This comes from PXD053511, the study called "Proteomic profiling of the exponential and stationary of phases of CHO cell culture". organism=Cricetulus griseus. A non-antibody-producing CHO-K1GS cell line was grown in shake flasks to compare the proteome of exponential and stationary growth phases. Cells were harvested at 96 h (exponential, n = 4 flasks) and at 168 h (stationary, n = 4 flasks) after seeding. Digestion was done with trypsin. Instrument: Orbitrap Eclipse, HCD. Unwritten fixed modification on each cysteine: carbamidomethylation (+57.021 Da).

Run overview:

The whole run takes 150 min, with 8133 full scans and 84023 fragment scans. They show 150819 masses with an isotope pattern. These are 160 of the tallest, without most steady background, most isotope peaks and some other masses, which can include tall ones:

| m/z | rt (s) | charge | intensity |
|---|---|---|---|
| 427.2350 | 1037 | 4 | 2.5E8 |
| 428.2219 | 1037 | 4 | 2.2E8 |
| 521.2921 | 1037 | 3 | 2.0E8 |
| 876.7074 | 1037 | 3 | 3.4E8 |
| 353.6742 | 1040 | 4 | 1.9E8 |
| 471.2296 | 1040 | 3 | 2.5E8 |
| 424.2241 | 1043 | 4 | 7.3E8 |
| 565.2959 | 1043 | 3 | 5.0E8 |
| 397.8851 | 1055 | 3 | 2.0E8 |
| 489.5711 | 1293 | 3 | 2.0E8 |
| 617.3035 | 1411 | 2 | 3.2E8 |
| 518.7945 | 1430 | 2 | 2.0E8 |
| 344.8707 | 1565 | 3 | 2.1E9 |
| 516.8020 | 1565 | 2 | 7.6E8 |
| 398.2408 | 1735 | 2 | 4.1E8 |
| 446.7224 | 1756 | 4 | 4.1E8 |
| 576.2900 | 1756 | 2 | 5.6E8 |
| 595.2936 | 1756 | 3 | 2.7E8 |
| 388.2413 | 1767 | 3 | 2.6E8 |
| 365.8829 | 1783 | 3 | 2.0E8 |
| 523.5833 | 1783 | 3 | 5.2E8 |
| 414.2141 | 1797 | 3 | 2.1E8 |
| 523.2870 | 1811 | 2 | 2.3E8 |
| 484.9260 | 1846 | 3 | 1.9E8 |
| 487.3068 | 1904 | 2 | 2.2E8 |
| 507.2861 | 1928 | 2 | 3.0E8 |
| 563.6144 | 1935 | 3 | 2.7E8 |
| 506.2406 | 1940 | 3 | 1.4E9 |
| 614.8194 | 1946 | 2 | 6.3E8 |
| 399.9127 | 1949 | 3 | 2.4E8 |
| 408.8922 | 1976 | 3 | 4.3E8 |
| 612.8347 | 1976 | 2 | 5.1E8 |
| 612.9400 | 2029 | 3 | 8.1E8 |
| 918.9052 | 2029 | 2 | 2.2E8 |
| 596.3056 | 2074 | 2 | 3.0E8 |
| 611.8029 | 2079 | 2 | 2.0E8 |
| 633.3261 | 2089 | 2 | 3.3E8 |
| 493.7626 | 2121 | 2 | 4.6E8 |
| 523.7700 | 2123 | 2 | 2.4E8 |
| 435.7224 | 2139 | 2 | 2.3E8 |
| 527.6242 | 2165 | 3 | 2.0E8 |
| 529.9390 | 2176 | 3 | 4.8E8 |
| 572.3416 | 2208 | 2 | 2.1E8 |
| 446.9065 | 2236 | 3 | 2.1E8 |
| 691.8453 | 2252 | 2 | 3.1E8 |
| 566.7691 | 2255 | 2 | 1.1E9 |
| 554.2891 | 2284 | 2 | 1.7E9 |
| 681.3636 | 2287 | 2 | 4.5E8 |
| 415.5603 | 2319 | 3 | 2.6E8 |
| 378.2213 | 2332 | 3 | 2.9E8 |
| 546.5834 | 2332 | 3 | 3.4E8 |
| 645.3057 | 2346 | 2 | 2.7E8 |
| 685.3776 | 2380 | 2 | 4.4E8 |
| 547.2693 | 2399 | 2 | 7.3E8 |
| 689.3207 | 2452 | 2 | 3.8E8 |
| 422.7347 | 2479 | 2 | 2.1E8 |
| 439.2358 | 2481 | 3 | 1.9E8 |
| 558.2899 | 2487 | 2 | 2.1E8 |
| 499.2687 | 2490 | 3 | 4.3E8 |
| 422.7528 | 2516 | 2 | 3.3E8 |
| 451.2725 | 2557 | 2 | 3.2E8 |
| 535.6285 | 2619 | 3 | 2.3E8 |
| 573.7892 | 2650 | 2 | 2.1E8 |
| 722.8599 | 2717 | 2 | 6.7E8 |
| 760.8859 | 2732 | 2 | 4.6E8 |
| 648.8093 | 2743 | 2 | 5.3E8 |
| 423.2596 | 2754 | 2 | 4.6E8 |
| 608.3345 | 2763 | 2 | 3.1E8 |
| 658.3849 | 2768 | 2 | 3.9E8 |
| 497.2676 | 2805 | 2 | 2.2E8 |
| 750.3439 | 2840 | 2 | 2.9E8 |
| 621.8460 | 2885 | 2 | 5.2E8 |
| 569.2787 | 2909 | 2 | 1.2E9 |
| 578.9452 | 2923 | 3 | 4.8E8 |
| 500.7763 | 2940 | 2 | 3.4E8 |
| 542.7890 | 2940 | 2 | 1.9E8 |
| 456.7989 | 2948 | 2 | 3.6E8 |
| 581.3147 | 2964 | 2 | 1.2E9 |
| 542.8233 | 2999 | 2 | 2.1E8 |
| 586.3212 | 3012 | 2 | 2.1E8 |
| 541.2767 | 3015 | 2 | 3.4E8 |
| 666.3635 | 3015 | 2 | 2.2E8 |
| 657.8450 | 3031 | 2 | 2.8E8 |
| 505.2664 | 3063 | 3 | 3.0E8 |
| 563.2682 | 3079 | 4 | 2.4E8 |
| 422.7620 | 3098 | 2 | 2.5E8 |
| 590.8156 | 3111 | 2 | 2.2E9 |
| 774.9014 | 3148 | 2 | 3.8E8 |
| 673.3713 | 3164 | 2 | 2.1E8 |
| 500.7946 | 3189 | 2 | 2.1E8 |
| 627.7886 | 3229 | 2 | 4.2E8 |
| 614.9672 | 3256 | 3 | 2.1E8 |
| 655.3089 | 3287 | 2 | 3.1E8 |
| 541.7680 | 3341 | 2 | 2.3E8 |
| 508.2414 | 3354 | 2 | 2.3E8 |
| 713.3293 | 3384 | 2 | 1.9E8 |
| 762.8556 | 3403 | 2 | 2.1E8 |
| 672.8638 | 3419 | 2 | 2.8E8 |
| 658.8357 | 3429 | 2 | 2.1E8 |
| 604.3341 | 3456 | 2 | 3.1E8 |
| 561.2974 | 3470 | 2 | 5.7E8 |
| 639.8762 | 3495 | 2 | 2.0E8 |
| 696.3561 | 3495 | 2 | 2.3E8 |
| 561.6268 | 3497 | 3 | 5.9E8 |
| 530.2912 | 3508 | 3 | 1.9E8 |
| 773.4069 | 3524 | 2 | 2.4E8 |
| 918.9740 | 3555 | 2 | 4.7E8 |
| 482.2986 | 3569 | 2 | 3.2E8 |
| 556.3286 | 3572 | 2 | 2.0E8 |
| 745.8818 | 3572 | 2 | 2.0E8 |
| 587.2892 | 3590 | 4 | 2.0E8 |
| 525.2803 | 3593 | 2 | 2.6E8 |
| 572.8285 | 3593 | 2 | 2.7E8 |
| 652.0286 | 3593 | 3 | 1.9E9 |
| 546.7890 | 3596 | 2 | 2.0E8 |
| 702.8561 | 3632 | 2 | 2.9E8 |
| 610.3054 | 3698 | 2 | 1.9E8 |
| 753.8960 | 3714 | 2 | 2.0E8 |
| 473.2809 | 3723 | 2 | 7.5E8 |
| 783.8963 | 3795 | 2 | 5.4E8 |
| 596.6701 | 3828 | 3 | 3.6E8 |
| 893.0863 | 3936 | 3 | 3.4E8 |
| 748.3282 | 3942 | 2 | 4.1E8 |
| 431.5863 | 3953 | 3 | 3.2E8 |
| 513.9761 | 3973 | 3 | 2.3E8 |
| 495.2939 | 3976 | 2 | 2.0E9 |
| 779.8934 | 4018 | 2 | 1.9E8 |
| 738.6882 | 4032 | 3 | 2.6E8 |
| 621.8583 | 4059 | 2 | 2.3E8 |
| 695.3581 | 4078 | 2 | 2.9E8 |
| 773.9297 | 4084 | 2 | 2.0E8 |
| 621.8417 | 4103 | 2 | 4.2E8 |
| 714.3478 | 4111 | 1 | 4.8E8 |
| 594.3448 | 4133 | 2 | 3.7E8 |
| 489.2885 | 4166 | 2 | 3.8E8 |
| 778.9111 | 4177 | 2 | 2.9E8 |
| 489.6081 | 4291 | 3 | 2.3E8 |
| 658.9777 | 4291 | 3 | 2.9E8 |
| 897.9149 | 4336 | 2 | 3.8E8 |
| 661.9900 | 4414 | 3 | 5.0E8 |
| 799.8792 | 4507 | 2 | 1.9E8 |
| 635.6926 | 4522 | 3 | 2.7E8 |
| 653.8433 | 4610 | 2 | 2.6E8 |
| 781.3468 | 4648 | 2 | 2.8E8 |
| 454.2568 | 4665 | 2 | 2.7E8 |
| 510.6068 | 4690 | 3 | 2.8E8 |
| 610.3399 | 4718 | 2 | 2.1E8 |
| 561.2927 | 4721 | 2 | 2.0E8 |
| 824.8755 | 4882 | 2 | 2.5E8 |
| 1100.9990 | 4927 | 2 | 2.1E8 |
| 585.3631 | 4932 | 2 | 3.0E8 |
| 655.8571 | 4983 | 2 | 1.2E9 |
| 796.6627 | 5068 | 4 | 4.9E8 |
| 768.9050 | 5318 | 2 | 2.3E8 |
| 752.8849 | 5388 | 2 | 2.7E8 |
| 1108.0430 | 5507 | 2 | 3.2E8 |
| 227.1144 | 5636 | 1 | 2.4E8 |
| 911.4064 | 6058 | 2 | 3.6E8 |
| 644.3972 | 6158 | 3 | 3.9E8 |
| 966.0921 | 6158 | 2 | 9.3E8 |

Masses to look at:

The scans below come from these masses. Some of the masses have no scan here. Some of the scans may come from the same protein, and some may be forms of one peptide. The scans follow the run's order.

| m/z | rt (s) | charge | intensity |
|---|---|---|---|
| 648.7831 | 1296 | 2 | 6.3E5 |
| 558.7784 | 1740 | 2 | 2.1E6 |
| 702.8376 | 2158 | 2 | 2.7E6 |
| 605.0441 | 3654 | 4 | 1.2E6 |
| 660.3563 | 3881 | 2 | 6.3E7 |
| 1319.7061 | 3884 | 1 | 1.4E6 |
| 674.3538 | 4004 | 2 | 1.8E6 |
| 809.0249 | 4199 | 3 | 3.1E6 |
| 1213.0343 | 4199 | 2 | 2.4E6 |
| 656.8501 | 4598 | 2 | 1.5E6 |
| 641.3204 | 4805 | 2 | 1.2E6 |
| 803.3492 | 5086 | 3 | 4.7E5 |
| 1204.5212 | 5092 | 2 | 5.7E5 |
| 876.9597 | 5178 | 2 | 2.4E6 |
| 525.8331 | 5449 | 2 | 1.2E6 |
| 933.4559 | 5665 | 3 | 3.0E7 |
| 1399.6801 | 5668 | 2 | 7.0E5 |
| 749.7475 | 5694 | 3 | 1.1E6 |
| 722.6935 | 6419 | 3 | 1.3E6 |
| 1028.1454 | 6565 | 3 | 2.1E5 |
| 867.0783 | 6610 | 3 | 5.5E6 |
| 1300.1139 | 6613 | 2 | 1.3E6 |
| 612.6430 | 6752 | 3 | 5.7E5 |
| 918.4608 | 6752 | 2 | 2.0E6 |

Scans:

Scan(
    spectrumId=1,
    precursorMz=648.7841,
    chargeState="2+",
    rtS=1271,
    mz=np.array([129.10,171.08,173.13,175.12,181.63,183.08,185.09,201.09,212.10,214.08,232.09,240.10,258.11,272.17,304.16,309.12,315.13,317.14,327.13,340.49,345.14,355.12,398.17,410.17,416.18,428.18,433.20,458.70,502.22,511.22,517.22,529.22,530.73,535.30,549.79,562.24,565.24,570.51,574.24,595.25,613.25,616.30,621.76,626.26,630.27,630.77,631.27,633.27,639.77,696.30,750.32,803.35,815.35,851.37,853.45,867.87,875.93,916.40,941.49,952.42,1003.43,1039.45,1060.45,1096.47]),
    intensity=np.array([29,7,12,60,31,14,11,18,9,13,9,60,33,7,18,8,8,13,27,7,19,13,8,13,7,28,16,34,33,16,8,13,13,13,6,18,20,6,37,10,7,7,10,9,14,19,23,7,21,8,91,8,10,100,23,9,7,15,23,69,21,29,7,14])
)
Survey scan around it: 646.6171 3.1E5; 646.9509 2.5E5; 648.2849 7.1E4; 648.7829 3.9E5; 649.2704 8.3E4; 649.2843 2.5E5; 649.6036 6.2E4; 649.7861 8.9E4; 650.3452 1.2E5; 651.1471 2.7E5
Fragment matches: 175.12 y1; 183.08 b2-H2O; 201.09 b2; 214.08 internal SGS-H2O; 232.09 internal SGS; 240.10 b3-H2O; 258.11 b3; 304.16 y2; 317.14 a4; 327.13 b4-H2O; 345.14 b4; 416.18 y3-NH3; 428.18 b5-H2O; 433.20 y3; 529.22 b6-H2O; 562.24 y4; 630.27 b7-H2O; 631.27 y5-H2O; 639.77 precursor-H2O^2+; 750.32 y6; 851.37 y7; 952.42 y8; 1039.45 y9; 1096.47 y10
Candidate sequences:
1) [Acetyl]-ASGSTTTSEEER	confident, 99%
Protein: cAMP-dependent protein kinase type I-alpha regulatory subunit (Prkar1a, G3H853)

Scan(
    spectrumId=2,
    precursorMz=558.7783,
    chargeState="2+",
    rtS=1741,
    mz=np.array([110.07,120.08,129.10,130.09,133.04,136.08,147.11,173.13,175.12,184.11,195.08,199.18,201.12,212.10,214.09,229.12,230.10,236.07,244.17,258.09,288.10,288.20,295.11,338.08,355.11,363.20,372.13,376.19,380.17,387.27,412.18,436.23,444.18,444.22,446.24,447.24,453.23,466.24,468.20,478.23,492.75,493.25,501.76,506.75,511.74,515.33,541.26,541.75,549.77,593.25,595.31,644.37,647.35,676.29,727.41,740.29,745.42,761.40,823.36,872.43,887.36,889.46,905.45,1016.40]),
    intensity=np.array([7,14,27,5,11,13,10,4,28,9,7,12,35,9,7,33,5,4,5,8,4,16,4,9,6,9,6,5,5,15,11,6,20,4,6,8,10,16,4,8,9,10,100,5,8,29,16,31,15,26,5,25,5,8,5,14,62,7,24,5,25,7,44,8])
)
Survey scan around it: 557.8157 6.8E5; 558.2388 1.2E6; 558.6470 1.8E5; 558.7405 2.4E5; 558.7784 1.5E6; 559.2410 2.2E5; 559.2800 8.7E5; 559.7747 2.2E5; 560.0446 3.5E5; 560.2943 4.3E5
Fragment matches: 133.04 C(cam) immonium; 175.12 y1; 184.11 a2; 195.08 b2-NH3; 212.10 b2; 230.10 internal PC-CO; 258.09 internal PC; 288.20 y2; 355.11 b3-NH3; 372.13 b3; 387.27 y3; 444.22 y7-H2O^2+; 453.23 y7^2+; 492.75 y8-H2O^2+; 493.25 y8-H2O^2+ 13C; 501.76 y8^2+; 515.33 y4; 549.77 precursor-H2O^2+; 644.37 y5; 727.41 y6-H2O; 745.42 y6; 905.45 y7
Candidate sequences:
1) NPCTEQVLR	confident, 99%
Protein: Exportin-5 (Xpo5, G3HYU7)
Probably mixed in: VEFM[Oxidation]DDTSR (2+), giving 229.12 b2; 363.20 y3; 376.19 b3; 478.23 y4; 593.25 y5; 740.29 y6; 887.36 y7; 1016.40 y8

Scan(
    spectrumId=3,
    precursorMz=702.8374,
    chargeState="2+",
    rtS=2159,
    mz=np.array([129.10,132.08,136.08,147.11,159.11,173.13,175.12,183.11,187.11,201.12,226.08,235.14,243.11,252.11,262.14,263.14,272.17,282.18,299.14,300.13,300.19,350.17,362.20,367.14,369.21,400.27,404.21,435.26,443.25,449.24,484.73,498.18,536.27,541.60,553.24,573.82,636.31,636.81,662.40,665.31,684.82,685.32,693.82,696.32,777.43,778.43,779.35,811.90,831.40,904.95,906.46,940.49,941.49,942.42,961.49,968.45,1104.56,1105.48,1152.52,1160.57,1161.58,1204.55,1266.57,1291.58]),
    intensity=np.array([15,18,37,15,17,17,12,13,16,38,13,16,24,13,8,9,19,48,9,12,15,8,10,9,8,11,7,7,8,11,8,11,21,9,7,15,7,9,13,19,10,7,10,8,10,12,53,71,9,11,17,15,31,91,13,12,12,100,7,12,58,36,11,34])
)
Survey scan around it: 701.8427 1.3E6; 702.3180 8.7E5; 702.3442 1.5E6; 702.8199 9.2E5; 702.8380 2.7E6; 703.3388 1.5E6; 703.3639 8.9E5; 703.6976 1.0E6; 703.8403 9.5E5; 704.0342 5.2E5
Fragment matches: 129.10 y1-H2O; 136.08 Y immonium; 147.11 y1; 159.11 internal SV-CO; 173.13 a2; 183.11 b2-H2O; 187.11 internal SV; 201.12 b2; 235.14 internal VY-CO; 263.14 internal VY; 282.18 b3-H2O; 300.19 b3; 350.17 internal SVY; 362.20 y3; 449.24 y4; 536.27 y5; 553.24 y9^2+; 665.31 y6; 779.35 y7; 942.42 y8; 1105.48 y9; 1204.55 y10; 1291.58 y11
Candidate sequences:
1) ISVYYNESSSQK	confident, 99%
Protein: a variant or close relative of Tubulin beta-5 chain (TUBB5, P69893)

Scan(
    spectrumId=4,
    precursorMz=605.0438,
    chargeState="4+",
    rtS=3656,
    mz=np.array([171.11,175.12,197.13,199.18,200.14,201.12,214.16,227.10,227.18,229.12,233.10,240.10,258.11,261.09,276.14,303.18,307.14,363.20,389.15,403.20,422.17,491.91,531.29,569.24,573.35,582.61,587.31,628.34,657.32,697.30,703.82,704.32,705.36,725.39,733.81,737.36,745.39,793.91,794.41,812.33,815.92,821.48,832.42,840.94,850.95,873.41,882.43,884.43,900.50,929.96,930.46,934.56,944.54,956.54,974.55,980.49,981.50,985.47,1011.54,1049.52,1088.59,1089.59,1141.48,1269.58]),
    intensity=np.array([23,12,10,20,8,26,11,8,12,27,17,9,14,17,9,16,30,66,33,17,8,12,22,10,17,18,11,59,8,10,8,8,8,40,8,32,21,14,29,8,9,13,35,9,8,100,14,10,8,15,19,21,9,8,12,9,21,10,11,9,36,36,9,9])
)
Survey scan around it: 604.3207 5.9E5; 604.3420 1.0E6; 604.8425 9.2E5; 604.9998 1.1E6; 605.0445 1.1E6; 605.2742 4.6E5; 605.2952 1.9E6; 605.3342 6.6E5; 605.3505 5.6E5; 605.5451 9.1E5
Fragment matches: 171.11 b2; 307.14 y2; 389.15 internal MEQ; 422.17 y3; 569.24 y4; 582.61 y14^3+; 697.30 y5; 703.82 y11^2+; 704.32 y11^2+ 13C; 794.41 b14-H2O^2+; 812.33 y6; 873.41 y14^2+; 929.96 y15^2+; 930.46 y15^2+ 13C; 985.47 y16-NH3^2+; 1141.48 y9; 1269.58 y10
Candidate sequences:
1) AVMEQIPEIHKESLDQFDCK	confident, 99%
Protein: Exportin-5 (Xpo5, G3HYU7)

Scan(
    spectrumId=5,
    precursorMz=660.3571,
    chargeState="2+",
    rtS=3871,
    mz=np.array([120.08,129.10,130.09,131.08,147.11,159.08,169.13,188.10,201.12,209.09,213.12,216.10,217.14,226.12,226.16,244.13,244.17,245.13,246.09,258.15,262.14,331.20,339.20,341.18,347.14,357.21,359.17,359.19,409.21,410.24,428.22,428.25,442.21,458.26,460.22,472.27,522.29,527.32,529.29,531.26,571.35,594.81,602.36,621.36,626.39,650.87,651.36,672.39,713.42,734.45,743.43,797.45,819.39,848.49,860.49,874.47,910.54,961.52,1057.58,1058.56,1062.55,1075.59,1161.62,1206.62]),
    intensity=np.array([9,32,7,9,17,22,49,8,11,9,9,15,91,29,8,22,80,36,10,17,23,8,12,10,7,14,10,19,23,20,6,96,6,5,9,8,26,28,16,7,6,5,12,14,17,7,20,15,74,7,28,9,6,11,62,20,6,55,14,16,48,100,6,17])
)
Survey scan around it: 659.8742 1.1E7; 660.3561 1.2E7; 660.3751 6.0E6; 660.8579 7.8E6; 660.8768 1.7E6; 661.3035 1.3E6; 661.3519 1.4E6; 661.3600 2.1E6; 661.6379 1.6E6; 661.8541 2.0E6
Fragment matches: 120.08 F immonium; 129.10 y1-H2O; 130.09 y1-NH3; 147.11 y1; 188.10 internal NT-CO; 216.10 internal NT; 217.14 a2; 226.16 y2-H2O; 244.17 y2; 245.13 b2; 246.09 internal MN; 331.20 y3; 347.14 internal MNT; 357.21 y7^2+; 359.17 b3; 410.24 y4-H2O; 428.25 y4; 442.21 b4-H2O; 460.22 b4; 472.27 y9-H2O^2+; 527.32 y5; 529.29 y10-H2O^2+; 594.81 y11-H2O^2+; 626.39 y6; 713.42 y7; 860.49 y8; 1057.58 y10-H2O; 1058.56 y10-NH3; 1075.59 y10; 1206.62 y11
Candidate sequences:
1) IMNTFSVVPSPK	confident, 99%
Protein: Tubulin beta-5 chain (TUBB5, P69893)
Probably mixed in: DKLNNLVLFDK (2+), giving 244.13 b2; 262.14 y2; 409.21 y3; 522.29 y4; 621.36 y5; 734.45 y6; 797.45 b7; 848.49 y7; 910.54 b8

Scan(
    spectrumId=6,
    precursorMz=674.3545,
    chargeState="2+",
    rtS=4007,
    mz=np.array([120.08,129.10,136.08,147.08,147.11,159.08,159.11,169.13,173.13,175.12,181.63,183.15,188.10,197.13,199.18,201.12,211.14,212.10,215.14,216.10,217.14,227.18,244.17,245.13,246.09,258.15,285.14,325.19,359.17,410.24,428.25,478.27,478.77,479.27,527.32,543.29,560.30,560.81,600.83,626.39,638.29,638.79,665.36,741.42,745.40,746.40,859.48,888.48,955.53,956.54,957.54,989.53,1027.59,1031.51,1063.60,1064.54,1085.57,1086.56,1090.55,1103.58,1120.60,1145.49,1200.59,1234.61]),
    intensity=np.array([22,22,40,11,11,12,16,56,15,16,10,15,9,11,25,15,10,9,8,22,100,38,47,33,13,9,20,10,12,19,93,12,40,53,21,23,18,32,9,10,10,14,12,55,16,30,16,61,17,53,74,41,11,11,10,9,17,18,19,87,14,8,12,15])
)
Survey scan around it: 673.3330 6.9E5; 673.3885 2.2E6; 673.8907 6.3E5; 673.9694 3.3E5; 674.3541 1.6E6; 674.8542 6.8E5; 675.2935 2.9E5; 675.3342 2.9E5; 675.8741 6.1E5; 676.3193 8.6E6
Relative to scan 5, the neutral mass is about 27.99 Da heavier. The peaks in common include scan 5's b2, b3, y1, y2, y4, y5 and y6. Moved by the same mass: scan 5's y7 to 741.42, y8 to 888.48, y10 to 1103.58, y11 to 1234.61.
Fragment matches: 120.08 F immonium; 129.10 y1-H2O; 147.11 y1; 169.13 internal VP-CO; 188.10 internal NT-CO; 197.13 internal VP; 216.10 internal NT; 217.14 a2; 244.17 y2; 245.13 b2; 246.09 internal MN; 359.17 b3; 410.24 y4-H2O; 428.25 y4; 527.32 y5; 543.29 y10-H2O^2+; 626.39 y6; 741.42 y7; 888.48 y8; 989.53 y9; 1085.57 y10-H2O; 1086.56 y10-NH3; 1103.58 y10; 1234.61 y11
Candidate sequences:
1) IMNTFS[Formyl]VVPSPK	probable, 90%
Protein: Tubulin beta-5 chain (TUBB5, P69893)

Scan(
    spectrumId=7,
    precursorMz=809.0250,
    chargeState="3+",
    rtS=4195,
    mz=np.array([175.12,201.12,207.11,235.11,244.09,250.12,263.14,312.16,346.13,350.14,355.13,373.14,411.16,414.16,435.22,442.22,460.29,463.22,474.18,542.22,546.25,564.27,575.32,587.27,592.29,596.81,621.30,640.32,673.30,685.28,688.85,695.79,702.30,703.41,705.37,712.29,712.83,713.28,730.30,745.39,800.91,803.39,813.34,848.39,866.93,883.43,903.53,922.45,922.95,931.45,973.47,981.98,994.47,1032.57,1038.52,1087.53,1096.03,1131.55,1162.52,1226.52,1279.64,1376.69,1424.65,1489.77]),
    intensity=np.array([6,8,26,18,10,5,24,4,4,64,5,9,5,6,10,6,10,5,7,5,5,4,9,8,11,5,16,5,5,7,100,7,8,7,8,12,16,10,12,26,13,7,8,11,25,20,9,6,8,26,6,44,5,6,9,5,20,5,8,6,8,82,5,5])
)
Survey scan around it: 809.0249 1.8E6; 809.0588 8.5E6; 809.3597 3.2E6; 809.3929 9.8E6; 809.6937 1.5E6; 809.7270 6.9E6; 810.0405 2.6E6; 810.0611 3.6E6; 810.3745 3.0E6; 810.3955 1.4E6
Fragment matches: 244.09 b2; 263.14 y2; 442.22 y8^2+; 673.30 y6; 702.30 a7; 712.29 b7-H2O; 712.83 y14^2+; 713.28 b7-NH3; 730.30 b7; 848.39 y17^2+; 883.43 y8; 994.47 y9-NH3; 1424.65 y14
Candidate sequences:
1) ENGSDNLPSSPGSGDQPLSDHAPF	probable, 90%
Protein: Tumor protein D52-like 2 (Tpd52l2, A0A8C2MLR7)
Probably mixed in: YADLTEDQLPSCESLKDTIAR (3+), giving 175.12 y1; 235.11 b2; 350.14 b3; 460.29 y4; 463.22 b4; 564.27 b5; 575.32 y5; 703.41 y6; 903.53 y8; 1032.57 y9; 1279.64 y11; 1376.69 y12; 1489.77 y13

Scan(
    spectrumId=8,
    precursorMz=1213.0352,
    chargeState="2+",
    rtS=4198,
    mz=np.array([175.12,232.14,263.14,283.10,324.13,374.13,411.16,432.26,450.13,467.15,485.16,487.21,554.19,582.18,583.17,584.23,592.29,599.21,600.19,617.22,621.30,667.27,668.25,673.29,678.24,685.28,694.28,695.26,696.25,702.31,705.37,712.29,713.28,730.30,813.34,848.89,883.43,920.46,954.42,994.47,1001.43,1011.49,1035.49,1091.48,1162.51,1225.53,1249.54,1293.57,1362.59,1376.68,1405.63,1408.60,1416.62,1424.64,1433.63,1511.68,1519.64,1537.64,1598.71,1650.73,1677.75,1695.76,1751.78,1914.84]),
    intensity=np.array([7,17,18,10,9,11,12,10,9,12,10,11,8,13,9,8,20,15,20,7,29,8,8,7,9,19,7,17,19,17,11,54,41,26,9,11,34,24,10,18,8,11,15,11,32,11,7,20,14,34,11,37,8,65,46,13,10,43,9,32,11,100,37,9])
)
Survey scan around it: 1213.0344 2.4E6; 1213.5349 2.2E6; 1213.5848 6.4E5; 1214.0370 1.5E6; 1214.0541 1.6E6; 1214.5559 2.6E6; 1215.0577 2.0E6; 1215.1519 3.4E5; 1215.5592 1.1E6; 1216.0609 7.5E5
Same neutral mass as scan 7, at another charge and at about the same time. The peaks in common include scan 7's b7, y2, y6, y8 and y14.
Fragment matches: 263.14 y2; 283.10 b3-H2O; 324.13 internal DHA; 374.13 internal NGSD; 411.16 internal SDHA; 485.16 b5-H2O; 599.21 b6-H2O; 600.19 b6-NH3; 617.22 b6; 621.30 internal PLSDHA; 673.29 y6; 702.31 a7; 712.29 b7-H2O; 713.28 b7-NH3; 730.30 b7; 883.43 y8; 994.47 y9-NH3; 1001.43 b10; 1011.49 y9; 1424.64 y14; 1511.68 y15; 1598.71 y16; 1677.75 y17-H2O; 1695.76 y17
Candidate sequences:
1) ENGSDNLPSSPGSGDQPLSDHAPF	probable, 90%
Protein: Tumor protein D52-like 2 (Tpd52l2, A0A8C2MLR7)

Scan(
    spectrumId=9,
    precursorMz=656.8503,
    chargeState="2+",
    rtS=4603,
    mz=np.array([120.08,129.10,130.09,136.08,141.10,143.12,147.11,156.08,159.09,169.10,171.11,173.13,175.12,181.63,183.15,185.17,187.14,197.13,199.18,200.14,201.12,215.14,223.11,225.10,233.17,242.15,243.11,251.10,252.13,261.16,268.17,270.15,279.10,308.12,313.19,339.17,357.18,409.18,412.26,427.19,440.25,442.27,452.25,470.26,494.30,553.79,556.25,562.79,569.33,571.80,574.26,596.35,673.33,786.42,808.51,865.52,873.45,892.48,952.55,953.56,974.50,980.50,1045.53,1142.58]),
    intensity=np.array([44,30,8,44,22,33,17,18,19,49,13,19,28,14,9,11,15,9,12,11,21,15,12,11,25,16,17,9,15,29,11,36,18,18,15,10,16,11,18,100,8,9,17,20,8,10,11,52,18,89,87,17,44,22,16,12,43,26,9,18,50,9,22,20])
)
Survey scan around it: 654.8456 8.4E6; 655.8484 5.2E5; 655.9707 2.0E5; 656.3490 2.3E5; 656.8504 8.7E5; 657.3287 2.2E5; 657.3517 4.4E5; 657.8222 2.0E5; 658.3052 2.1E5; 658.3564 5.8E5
Fragment matches: 120.08 F immonium; 141.10 internal PA-CO; 143.12 a2; 156.08 y1; 169.10 internal PA; 171.11 b2; 173.13 internal SL-CO; 201.12 internal SL; 225.10 y2-H2O; 243.11 y2; 252.13 internal PAT-H2O; 268.17 b3; 270.15 internal PAT; 357.18 internal PATS; 409.18 y4-H2O; 412.26 a5; 427.19 y4; 440.25 b5; 470.26 internal PATSL; 556.25 y5-H2O; 562.79 y11-H2O^2+; 569.33 internal PATSLV; 571.80 y11^2+; 574.26 y5; 673.33 y6; 786.42 y7; 873.45 y8; 974.50 y9; 1045.53 y10; 1142.58 y11
Candidate sequences:
1) GLPATSLVFPSSH	confident, 99%
Protein: Protein PML (I79_008968, G3HEI4)

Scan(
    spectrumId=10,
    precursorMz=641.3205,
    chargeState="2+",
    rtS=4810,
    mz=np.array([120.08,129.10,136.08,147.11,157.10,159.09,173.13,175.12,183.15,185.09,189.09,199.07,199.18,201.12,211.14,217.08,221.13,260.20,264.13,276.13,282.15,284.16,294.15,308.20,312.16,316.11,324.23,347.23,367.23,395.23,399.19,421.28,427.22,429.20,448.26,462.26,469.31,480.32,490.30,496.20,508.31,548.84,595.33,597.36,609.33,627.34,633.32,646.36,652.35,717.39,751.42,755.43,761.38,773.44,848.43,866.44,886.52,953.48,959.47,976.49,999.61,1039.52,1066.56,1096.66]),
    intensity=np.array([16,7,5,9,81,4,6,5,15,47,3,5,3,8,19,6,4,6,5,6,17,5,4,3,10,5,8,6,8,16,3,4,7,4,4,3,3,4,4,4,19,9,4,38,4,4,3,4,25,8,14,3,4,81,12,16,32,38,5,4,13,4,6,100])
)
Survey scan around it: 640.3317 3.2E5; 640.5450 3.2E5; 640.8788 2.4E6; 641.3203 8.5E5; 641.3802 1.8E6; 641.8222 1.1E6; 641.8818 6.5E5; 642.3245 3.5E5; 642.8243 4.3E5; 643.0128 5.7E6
Fragment matches: 120.08 F immonium; 129.10 y1-H2O; 147.11 y1; 159.09 W immonium; 260.20 y2; 646.36 y5; 717.39 y6; 848.43 y7; 959.47 y8-NH3; 976.49 y8
Candidate sequences:
1) ASFQMAAEWLK	probable, 90%
Protein: Exportin-5 (Xpo5, G3HYU7)
Probably mixed in: SPPILPTLDSLK (2+), giving 185.09 b2; 282.15 b3; 347.23 y3; 395.23 b4; 462.26 y4; 508.31 b5; 773.44 y7; 886.52 y8; 999.61 y9; 1096.66 y10

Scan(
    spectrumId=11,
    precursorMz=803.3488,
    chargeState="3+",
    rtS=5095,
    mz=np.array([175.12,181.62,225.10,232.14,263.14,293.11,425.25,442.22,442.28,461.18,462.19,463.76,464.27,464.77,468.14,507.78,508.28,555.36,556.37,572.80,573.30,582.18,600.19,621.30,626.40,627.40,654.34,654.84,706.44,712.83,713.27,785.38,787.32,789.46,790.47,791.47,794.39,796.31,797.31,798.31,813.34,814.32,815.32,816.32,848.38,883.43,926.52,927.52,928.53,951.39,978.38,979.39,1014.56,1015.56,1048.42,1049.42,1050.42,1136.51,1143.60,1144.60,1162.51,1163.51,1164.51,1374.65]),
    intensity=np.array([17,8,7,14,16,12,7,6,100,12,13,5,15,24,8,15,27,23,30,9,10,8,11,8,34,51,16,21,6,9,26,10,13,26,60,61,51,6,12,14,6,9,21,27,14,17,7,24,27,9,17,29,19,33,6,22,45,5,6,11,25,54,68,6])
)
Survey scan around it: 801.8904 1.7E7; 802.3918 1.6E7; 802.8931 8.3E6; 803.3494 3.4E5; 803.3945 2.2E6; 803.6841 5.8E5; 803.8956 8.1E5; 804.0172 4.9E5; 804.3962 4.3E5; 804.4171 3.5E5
Fragment matches: 263.14 y2; 442.22 y8^2+; 468.14 b5-H2O; 582.18 b6-H2O; 600.19 b6; 712.83 y14^2+; 713.27 b7; 848.38 y17^2+; 883.43 y8
Candidate sequences:
1) EN[Ammonia-loss]GSDNLPSSPGSGDQPLSDHAPF	unlikely, 35%
Protein: Tumor protein D52-like 2 (Tpd52l2, A0A8C2MLR7), if the peptide is right

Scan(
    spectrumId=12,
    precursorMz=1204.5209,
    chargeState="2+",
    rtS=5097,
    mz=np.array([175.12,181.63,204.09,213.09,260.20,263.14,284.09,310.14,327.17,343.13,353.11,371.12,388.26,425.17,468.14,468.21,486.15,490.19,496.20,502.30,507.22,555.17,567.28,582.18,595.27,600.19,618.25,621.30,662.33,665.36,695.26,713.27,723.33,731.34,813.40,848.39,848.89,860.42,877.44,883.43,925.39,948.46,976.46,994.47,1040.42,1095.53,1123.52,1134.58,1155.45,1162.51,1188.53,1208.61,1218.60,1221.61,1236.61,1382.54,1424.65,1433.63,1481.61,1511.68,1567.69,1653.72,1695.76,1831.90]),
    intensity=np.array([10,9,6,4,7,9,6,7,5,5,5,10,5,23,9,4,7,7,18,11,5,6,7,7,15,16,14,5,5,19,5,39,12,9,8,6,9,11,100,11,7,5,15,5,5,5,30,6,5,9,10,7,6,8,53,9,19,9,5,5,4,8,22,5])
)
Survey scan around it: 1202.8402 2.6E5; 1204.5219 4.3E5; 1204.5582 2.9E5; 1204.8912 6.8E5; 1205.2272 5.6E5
Fragment matches: 263.14 y2; 284.09 b3; 343.13 a4; 353.11 b4-H2O; 371.12 b4; 468.14 b5-H2O; 486.15 b5; 582.18 b6-H2O; 600.19 b6; 621.30 internal PLSDHA; 695.26 b7-H2O; 713.27 b7; 848.39 y17^2+; 848.89 y17^2+ 13C; 883.43 y8; 994.47 y9-NH3; 1424.65 y14; 1511.68 y15; 1695.76 y17
Candidate sequences:
1) EN[Ammonia-loss]GSDNLPSSPGSGDQPLSDHAPF	possible, 40%
Protein: Tumor protein D52-like 2 (Tpd52l2, A0A8C2MLR7), if the peptide is right

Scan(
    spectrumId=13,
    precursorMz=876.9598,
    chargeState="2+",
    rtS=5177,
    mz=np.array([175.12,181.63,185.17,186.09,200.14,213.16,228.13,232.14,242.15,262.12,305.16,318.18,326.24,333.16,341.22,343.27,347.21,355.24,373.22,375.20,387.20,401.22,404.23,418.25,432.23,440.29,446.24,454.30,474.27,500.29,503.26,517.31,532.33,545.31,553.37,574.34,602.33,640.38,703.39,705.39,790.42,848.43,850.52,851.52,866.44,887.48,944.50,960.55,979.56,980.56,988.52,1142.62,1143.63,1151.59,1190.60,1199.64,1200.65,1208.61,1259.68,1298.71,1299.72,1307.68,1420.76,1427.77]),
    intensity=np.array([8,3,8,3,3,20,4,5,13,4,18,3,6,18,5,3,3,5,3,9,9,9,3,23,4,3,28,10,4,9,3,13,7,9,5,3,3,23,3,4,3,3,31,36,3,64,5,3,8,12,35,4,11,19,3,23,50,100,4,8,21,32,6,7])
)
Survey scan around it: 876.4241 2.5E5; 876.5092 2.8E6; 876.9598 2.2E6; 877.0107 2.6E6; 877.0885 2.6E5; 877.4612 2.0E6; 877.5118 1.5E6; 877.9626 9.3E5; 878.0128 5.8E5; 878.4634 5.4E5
Fragment matches: 175.12 y1; 186.09 b3; 262.12 internal GGF; 305.16 y2-NH3; 318.18 internal GFL; 333.16 b4; 375.20 internal GGFL; 418.25 y3-NH3; 446.24 b5; 517.31 a6; 532.33 y4; 545.31 b6; 574.34 a7; 602.33 b7; 703.39 y6; 790.42 y7; 848.43 b9-H2O; 866.44 b9; 887.48 y8; 988.52 y9; 1151.59 y10; 1190.60 y11-H2O; 1208.61 y11; 1307.68 y12; 1420.76 y13
Candidate sequences:
1) AGGFLVGYTPSGNPIFR	confident, 99%
Protein: Exportin-5 (Xpo5, G3HYU7)
Probably mixed in: VLIQVGYEPLPPTIGR (2+), giving 213.16 b2; 232.14 y2; 326.24 b3; 454.30 b4; 553.37 b5; 640.38 y6; 850.52 y8; 979.56 y9; 1142.62 y10; 1199.64 y11; 1298.71 y12

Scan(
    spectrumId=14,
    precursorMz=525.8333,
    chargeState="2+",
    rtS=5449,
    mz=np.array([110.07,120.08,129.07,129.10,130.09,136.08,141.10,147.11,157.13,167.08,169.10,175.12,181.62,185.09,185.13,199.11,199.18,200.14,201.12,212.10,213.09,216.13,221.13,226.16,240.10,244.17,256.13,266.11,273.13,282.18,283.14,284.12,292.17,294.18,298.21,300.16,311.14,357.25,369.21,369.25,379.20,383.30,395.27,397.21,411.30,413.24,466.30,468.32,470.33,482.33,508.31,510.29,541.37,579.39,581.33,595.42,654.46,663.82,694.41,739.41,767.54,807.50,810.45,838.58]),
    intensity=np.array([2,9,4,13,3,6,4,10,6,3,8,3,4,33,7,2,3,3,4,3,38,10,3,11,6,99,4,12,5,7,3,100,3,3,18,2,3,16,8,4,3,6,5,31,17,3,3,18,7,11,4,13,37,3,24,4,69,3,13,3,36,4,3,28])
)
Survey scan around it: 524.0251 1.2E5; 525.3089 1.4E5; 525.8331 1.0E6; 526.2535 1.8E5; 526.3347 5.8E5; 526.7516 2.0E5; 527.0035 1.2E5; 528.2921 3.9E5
Fragment matches: 129.10 y1-H2O; 130.09 y1-NH3; 141.10 internal PA-CO; 147.11 y1; 157.13 internal AL-CO; 169.10 internal PA; 185.09 a2; 185.13 internal AL; 213.09 b2; 226.16 y2-H2O; 244.17 y2; 256.13 a3; 266.11 b3-H2O; 282.18 internal PAL; 284.12 b3; 298.21 internal ALL; 357.25 y3; 369.21 a4; 369.25 internal ALLA; 379.20 b4-H2O; 395.27 internal PALL; 397.21 b4; 411.30 internal LLAI; 466.30 internal PALLA; 468.32 y9^2+; 470.33 y4; 510.29 b5; 541.37 y5; 579.39 internal PALLAI; 581.33 b6; 654.46 y6; 694.41 b7; 767.54 y7; 807.50 b8; 838.58 y8
Candidate sequences:
1) DPALLAIIPK	confident, 99%
Protein: Exportin-5 (Xpo5, G3HYU7)

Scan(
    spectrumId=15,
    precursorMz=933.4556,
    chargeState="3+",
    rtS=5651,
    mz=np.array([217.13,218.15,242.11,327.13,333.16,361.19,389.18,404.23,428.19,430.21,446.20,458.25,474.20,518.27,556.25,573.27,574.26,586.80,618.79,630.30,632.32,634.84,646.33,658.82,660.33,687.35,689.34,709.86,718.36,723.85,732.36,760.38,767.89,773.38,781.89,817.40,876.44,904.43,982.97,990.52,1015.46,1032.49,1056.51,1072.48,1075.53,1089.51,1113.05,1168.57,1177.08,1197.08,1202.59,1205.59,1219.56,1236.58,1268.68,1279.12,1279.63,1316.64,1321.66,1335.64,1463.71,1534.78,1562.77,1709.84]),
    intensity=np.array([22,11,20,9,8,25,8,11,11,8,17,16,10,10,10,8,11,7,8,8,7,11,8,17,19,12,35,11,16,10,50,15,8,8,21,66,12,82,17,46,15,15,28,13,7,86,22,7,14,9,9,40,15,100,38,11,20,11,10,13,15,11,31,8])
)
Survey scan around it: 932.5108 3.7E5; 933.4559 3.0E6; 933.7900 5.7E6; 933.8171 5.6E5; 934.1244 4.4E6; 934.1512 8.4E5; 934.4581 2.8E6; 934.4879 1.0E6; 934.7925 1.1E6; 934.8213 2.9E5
Fragment matches: 218.15 y2; 242.11 b3; 327.13 internal PDN; 333.16 internal FGQ; 361.19 a4; 389.18 b4; 404.23 y3; 428.19 b5-H2O; 430.21 internal PFGQ; 446.20 b5; 474.20 internal PDNF; 518.27 y4; 556.25 b6-H2O; 573.27 internal PDNFV; 574.26 b6; 618.79 y12^2+; 632.32 y5; 658.82 b12^2+; 687.35 b7; 689.34 y6; 723.85 b13-NH3^2+; 732.36 b13^2+; 760.38 y7; 773.38 b14-NH3^2+; 781.89 b14^2+; 817.40 y8; 904.43 y9; 982.97 y18^2+; 990.52 b9; 1015.46 y10-NH3; 1032.49 y10; 1056.51 y19^2+; 1072.48 y11-NH3; 1089.51 y11; 1113.05 y20^2+; 1168.57 y21-NH3^2+; 1177.08 y21^2+; 1197.08 y22-NH3^2+; 1202.59 b11; 1205.59 y22^2+; 1219.56 y12-NH3; 1236.58 y12; 1279.12 y23^2+; 1279.63 y23^2+ 13C; 1316.64 b12; 1335.64 y13; 1463.71 b13; 1534.78 a14; 1562.77 b14; 1709.84 b15
Candidate sequences:
1) SGPFGQIFRPDNFVFGQSGAGNNWAK	confident, 99%
Protein: Tubulin beta-5 chain (TUBB5, P69893)

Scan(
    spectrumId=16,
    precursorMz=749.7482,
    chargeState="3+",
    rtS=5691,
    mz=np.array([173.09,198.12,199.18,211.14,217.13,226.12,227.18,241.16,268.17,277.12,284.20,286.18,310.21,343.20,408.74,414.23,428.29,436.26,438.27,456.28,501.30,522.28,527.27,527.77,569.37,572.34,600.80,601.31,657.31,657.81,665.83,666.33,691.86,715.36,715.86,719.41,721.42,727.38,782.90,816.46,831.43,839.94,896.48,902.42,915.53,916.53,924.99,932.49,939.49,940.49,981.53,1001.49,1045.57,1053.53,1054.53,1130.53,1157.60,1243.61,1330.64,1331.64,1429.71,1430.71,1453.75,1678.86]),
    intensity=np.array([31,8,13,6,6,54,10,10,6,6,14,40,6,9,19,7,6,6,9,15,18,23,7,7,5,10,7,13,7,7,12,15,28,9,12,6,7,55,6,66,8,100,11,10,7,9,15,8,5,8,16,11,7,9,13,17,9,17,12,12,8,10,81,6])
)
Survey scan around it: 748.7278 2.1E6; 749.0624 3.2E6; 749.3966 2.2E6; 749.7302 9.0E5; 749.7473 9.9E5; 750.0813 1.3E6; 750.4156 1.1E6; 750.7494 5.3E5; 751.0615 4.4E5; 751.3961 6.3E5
Fragment matches: 173.09 b2; 198.12 internal PQ-CO; 199.18 internal IL-CO; 211.14 internal LP; 226.12 internal PQ; 227.18 internal IL; 268.17 b3-H2O; 284.20 internal ILG; 286.18 b3; 428.29 a5; 436.26 internal LPQP; 438.27 b5-H2O; 456.28 b5; 522.28 y4; 569.37 b6; 727.38 y12^2+; 782.90 y13-NH3^2+; 831.43 y14-NH3^2+; 839.94 y14^2+; 896.48 y15^2+; 902.42 y7; 924.99 y16^2+; 981.53 y17^2+; 1001.49 y8; 1130.53 y9; 1243.61 y10; 1453.75 y12; 1678.86 y14
Candidate sequences:
1) TAILGLPQPLLEVNEHPMFK	confident, 99%
Protein: Exportin-5 (Xpo5, G3HYU7)

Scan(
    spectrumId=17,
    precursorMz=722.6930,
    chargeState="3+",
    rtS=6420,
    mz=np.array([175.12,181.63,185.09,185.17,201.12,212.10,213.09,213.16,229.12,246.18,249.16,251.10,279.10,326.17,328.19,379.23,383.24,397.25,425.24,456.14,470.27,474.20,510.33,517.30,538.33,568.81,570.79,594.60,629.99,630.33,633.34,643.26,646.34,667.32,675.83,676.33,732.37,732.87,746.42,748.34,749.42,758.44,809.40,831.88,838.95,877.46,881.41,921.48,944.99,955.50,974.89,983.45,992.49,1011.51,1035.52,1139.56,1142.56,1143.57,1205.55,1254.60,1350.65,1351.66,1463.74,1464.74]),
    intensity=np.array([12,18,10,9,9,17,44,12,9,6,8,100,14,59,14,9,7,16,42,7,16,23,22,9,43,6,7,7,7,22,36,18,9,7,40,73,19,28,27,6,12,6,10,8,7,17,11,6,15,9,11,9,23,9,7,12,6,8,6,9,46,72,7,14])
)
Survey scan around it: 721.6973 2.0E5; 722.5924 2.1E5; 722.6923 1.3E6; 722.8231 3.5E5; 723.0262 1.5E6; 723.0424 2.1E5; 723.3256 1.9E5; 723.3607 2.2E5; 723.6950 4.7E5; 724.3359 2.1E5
Fragment matches: 246.18 y2; 251.10 a2; 279.10 b2; 326.17 internal PDL; 328.19 internal DLV; 383.24 y3; 425.24 internal PDLV; 470.27 y4; 474.20 internal PNFD; 538.33 internal PDLVL; 629.99 y16^3+; 633.34 y5; 667.32 y11-NH3^2+; 675.83 y11^2+; 732.37 y12^2+; 732.87 y12^2+ 13C; 746.42 y6; 877.46 y7; 992.49 y8; 1139.56 y9; 1350.65 y11; 1351.66 y11 13C; 1463.74 y12
Candidate sequences:
1) DYPDLVLPNFDMLYSHVK	confident, 99%
Protein: Exportin-5 (Xpo5, G3HYU7)

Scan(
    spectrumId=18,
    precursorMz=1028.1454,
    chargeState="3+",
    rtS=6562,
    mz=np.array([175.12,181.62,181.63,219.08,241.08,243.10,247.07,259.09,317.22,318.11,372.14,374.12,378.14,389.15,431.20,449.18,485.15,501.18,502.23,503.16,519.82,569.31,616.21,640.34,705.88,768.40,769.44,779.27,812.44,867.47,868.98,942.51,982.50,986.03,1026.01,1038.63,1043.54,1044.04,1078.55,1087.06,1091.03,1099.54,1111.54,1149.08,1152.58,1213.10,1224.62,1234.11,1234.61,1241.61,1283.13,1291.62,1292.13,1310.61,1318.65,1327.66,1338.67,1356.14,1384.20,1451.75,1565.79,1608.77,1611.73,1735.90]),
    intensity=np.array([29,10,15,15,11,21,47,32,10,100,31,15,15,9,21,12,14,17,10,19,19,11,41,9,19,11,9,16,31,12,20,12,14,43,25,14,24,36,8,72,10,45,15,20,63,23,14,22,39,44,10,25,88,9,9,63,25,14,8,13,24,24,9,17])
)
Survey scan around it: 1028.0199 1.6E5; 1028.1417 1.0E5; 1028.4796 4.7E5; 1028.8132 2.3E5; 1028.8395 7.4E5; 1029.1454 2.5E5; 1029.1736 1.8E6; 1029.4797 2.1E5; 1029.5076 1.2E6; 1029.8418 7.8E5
Fragment matches: 175.12 y1; 243.10 b2; 372.14 b3; 374.12 internal EED; 501.18 b4; 503.16 internal EEED; 519.82 y9^2+; 616.21 b5; 705.88 y12^2+; 769.44 y7; 779.27 b6; 812.44 y14^2+; 868.98 y15^2+; 942.51 y16^2+; 986.03 y17^2+; 1038.63 y9; 1043.54 y18^2+; 1044.04 y18^2+ 13C; 1078.55 y19-NH3^2+; 1087.06 y19^2+; 1152.58 y20^2+; 1234.11 y21^2+; 1234.61 y21^2+ 13C; 1291.62 y22^2+; 1356.14 y23^2+
Candidate sequences:
1) [Acetyl]-AEEEDYMSDSFINVQEDIRPGVPMLR	confident, 99%
Protein: G patch domain-containing protein 11 (Gpatch11, A0A9J7JUY2)

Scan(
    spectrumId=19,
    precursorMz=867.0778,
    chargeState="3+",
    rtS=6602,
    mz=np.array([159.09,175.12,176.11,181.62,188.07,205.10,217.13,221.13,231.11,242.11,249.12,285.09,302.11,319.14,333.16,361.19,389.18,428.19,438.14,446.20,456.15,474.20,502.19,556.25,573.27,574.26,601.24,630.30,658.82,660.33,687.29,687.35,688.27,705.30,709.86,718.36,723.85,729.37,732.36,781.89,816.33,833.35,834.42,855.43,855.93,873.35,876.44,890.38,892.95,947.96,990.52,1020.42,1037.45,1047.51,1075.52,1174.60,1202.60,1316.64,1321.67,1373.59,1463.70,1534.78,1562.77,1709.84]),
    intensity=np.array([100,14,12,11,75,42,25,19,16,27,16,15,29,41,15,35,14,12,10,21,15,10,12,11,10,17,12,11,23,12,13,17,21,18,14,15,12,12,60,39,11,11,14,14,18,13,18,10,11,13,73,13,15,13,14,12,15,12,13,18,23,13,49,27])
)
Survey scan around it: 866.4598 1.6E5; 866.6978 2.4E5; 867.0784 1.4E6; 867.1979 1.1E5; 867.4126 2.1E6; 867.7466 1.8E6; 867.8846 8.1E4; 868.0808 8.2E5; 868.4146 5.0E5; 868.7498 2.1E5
Compared with scan 15, the neutral mass is about 199.13 Da lighter. The peaks in common include scan 15's b11, b12, b12^2+, b13, b13^2+, b14, b14^2+ and b15. Shifted by that mass: scan 15's y3 to 205.10 (y1 here), y4 to 319.14 (y2 here), y9 to 705.30 (y7 here), y10 to 833.35 (y8 here), y11 to 890.38 (y9 here).
Fragment matches: 159.09 W immonium; 205.10 y1; 242.11 b3; 302.11 y2-NH3; 319.14 y2; 333.16 internal FGQ; 361.19 a4; 389.18 b4; 428.19 b5-H2O; 446.20 b5; 474.20 internal PDNF; 556.25 b6-H2O; 573.27 internal PDNFV; 574.26 b6; 601.24 y6-NH3; 658.82 b12^2+; 687.29 y7-H2O; 687.35 b7; 688.27 y7-NH3; 705.30 y7; 723.85 b13-NH3^2+; 732.36 b13^2+; 781.89 b14^2+; 816.33 y8-NH3; 833.35 y8; 834.42 b8; 855.43 b15^2+; 855.93 b15^2+ 13C; 873.35 y9-NH3; 890.38 y9; 947.96 b17^2+; 990.52 b9; 1020.42 y10-NH3; 1037.45 y10; 1174.60 a11; 1202.60 b11; 1316.64 b12; 1463.70 b13; 1534.78 a14; 1562.77 b14; 1709.84 b15
Candidate sequences:
1) SGPFGQIFRPDNFVFGQSGAGNNW	confident, 99%
Protein: Tubulin beta-5 chain (TUBB5, P69893)

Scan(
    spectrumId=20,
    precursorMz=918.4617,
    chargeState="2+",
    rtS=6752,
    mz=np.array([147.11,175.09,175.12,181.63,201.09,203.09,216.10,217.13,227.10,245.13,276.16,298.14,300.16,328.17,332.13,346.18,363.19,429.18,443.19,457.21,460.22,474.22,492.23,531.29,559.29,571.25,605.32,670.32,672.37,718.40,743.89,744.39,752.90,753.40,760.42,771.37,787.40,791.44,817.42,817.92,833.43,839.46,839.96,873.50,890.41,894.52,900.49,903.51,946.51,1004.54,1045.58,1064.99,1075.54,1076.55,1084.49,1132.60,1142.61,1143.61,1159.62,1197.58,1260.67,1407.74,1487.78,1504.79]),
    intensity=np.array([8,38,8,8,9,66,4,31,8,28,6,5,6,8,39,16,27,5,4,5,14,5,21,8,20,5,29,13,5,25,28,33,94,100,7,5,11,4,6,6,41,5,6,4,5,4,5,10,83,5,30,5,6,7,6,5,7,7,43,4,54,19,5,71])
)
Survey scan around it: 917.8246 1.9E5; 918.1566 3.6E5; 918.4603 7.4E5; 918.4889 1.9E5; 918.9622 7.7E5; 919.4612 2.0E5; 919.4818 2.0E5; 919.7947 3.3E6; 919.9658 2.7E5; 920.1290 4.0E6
Fragment matches: 147.11 y1; 175.09 a2; 201.09 internal AE; 203.09 b2; 216.10 internal TN; 217.13 internal PF-CO; 227.10 internal EP; 245.13 internal PF; 276.16 y2; 298.14 internal AEP; 328.17 internal PFT-H2O; 332.13 b3; 346.18 internal PFT; 363.19 y3; 429.18 b4; 460.22 internal PFTN; 474.22 y4-H2O; 492.23 y4; 559.29 internal PFTNV; 605.32 y5; 672.37 internal PFTNVL; 718.40 y6; 743.89 y13-H2O^2+; 744.39 y13-NH3^2+; 752.90 y13^2+; 753.40 y13^2+ 13C; 817.42 y14^2+; 817.92 y14^2+ 13C; 833.43 y7; 890.41 b8; 946.51 y8; 1045.58 y9; 1159.62 y10; 1260.67 y11; 1407.74 y12; 1504.79 y13
Candidate sequences:
1) MAEPFTNVLDILESEK	confident, 99%
Protein: Exportin-5 (Xpo5, G3HYU7)

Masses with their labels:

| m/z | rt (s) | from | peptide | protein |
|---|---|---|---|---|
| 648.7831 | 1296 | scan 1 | [Acetyl]-ASGSTTTSEEER | Prkar1a |
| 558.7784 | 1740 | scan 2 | NPCTEQVLR | Xpo5 |
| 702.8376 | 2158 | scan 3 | ISVYYNESSSQK | a variant or close relative of TUBB5 |
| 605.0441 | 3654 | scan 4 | AVMEQIPEIHKESLDQFDCK | Xpo5 |
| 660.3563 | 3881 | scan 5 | IMNTFSVVPSPK | TUBB5 |
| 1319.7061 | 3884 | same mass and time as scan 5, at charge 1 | IMNTFSVVPSPK | TUBB5 |
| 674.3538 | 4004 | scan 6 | IMNTFS[Formyl]VVPSPK | TUBB5 |
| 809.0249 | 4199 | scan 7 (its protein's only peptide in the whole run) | ENGSDNLPSSPGSGDQPLSDHAPF | Tpd52l2 (rests on one peptide) |
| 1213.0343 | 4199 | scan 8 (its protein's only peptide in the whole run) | ENGSDNLPSSPGSGDQPLSDHAPF | Tpd52l2 (rests on one peptide) |
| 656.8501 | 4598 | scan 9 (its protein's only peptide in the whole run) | GLPATSLVFPSSH | Protein PML (G3HEI4) (rests on one peptide) |
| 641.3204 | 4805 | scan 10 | ASFQMAAEWLK | Xpo5 |
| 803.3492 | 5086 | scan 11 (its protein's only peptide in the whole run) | EN[Ammonia-loss]GSDNLPSSPGSGDQPLSDHAPF (only a guess) | Tpd52l2, if the peptide is right (rests on one peptide) |
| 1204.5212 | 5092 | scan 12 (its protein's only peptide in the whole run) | EN[Ammonia-loss]GSDNLPSSPGSGDQPLSDHAPF (only a guess) | Tpd52l2, if the peptide is right (rests on one peptide) |
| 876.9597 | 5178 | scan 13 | AGGFLVGYTPSGNPIFR | Xpo5 |
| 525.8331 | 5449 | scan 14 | DPALLAIIPK | Xpo5 |
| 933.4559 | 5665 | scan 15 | SGPFGQIFRPDNFVFGQSGAGNNWAK | TUBB5 |
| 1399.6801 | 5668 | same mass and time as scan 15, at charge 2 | SGPFGQIFRPDNFVFGQSGAGNNWAK | TUBB5 |
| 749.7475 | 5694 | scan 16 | TAILGLPQPLLEVNEHPMFK | Xpo5 |
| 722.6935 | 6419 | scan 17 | DYPDLVLPNFDMLYSHVK | Xpo5 |
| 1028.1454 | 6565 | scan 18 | [Acetyl]-AEEEDYMSDSFINVQEDIRPGVPMLR | Gpatch11 |
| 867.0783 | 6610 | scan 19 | SGPFGQIFRPDNFVFGQSGAGNNW | TUBB5 |
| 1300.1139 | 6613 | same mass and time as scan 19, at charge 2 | SGPFGQIFRPDNFVFGQSGAGNNW | TUBB5 |
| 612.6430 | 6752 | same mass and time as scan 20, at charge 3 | MAEPFTNVLDILESEK | Xpo5 |
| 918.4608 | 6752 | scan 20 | MAEPFTNVLDILESEK | Xpo5 |

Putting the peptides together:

- Scans 2, 4, 10, 13, 14, 16, 17 and 20: 8 peptides of Exportin-5 (Xpo5, G3HYU7). These scans cover residues 387-396, 457-467, 614-631, 746-771, 795-830 and 1113-1132 of its 1204 residues.
- Scans 3, 5, 6, 15 and 19: 4 peptides of Tubulin beta-5 chain (TUBB5, P69893) or of its close relatives.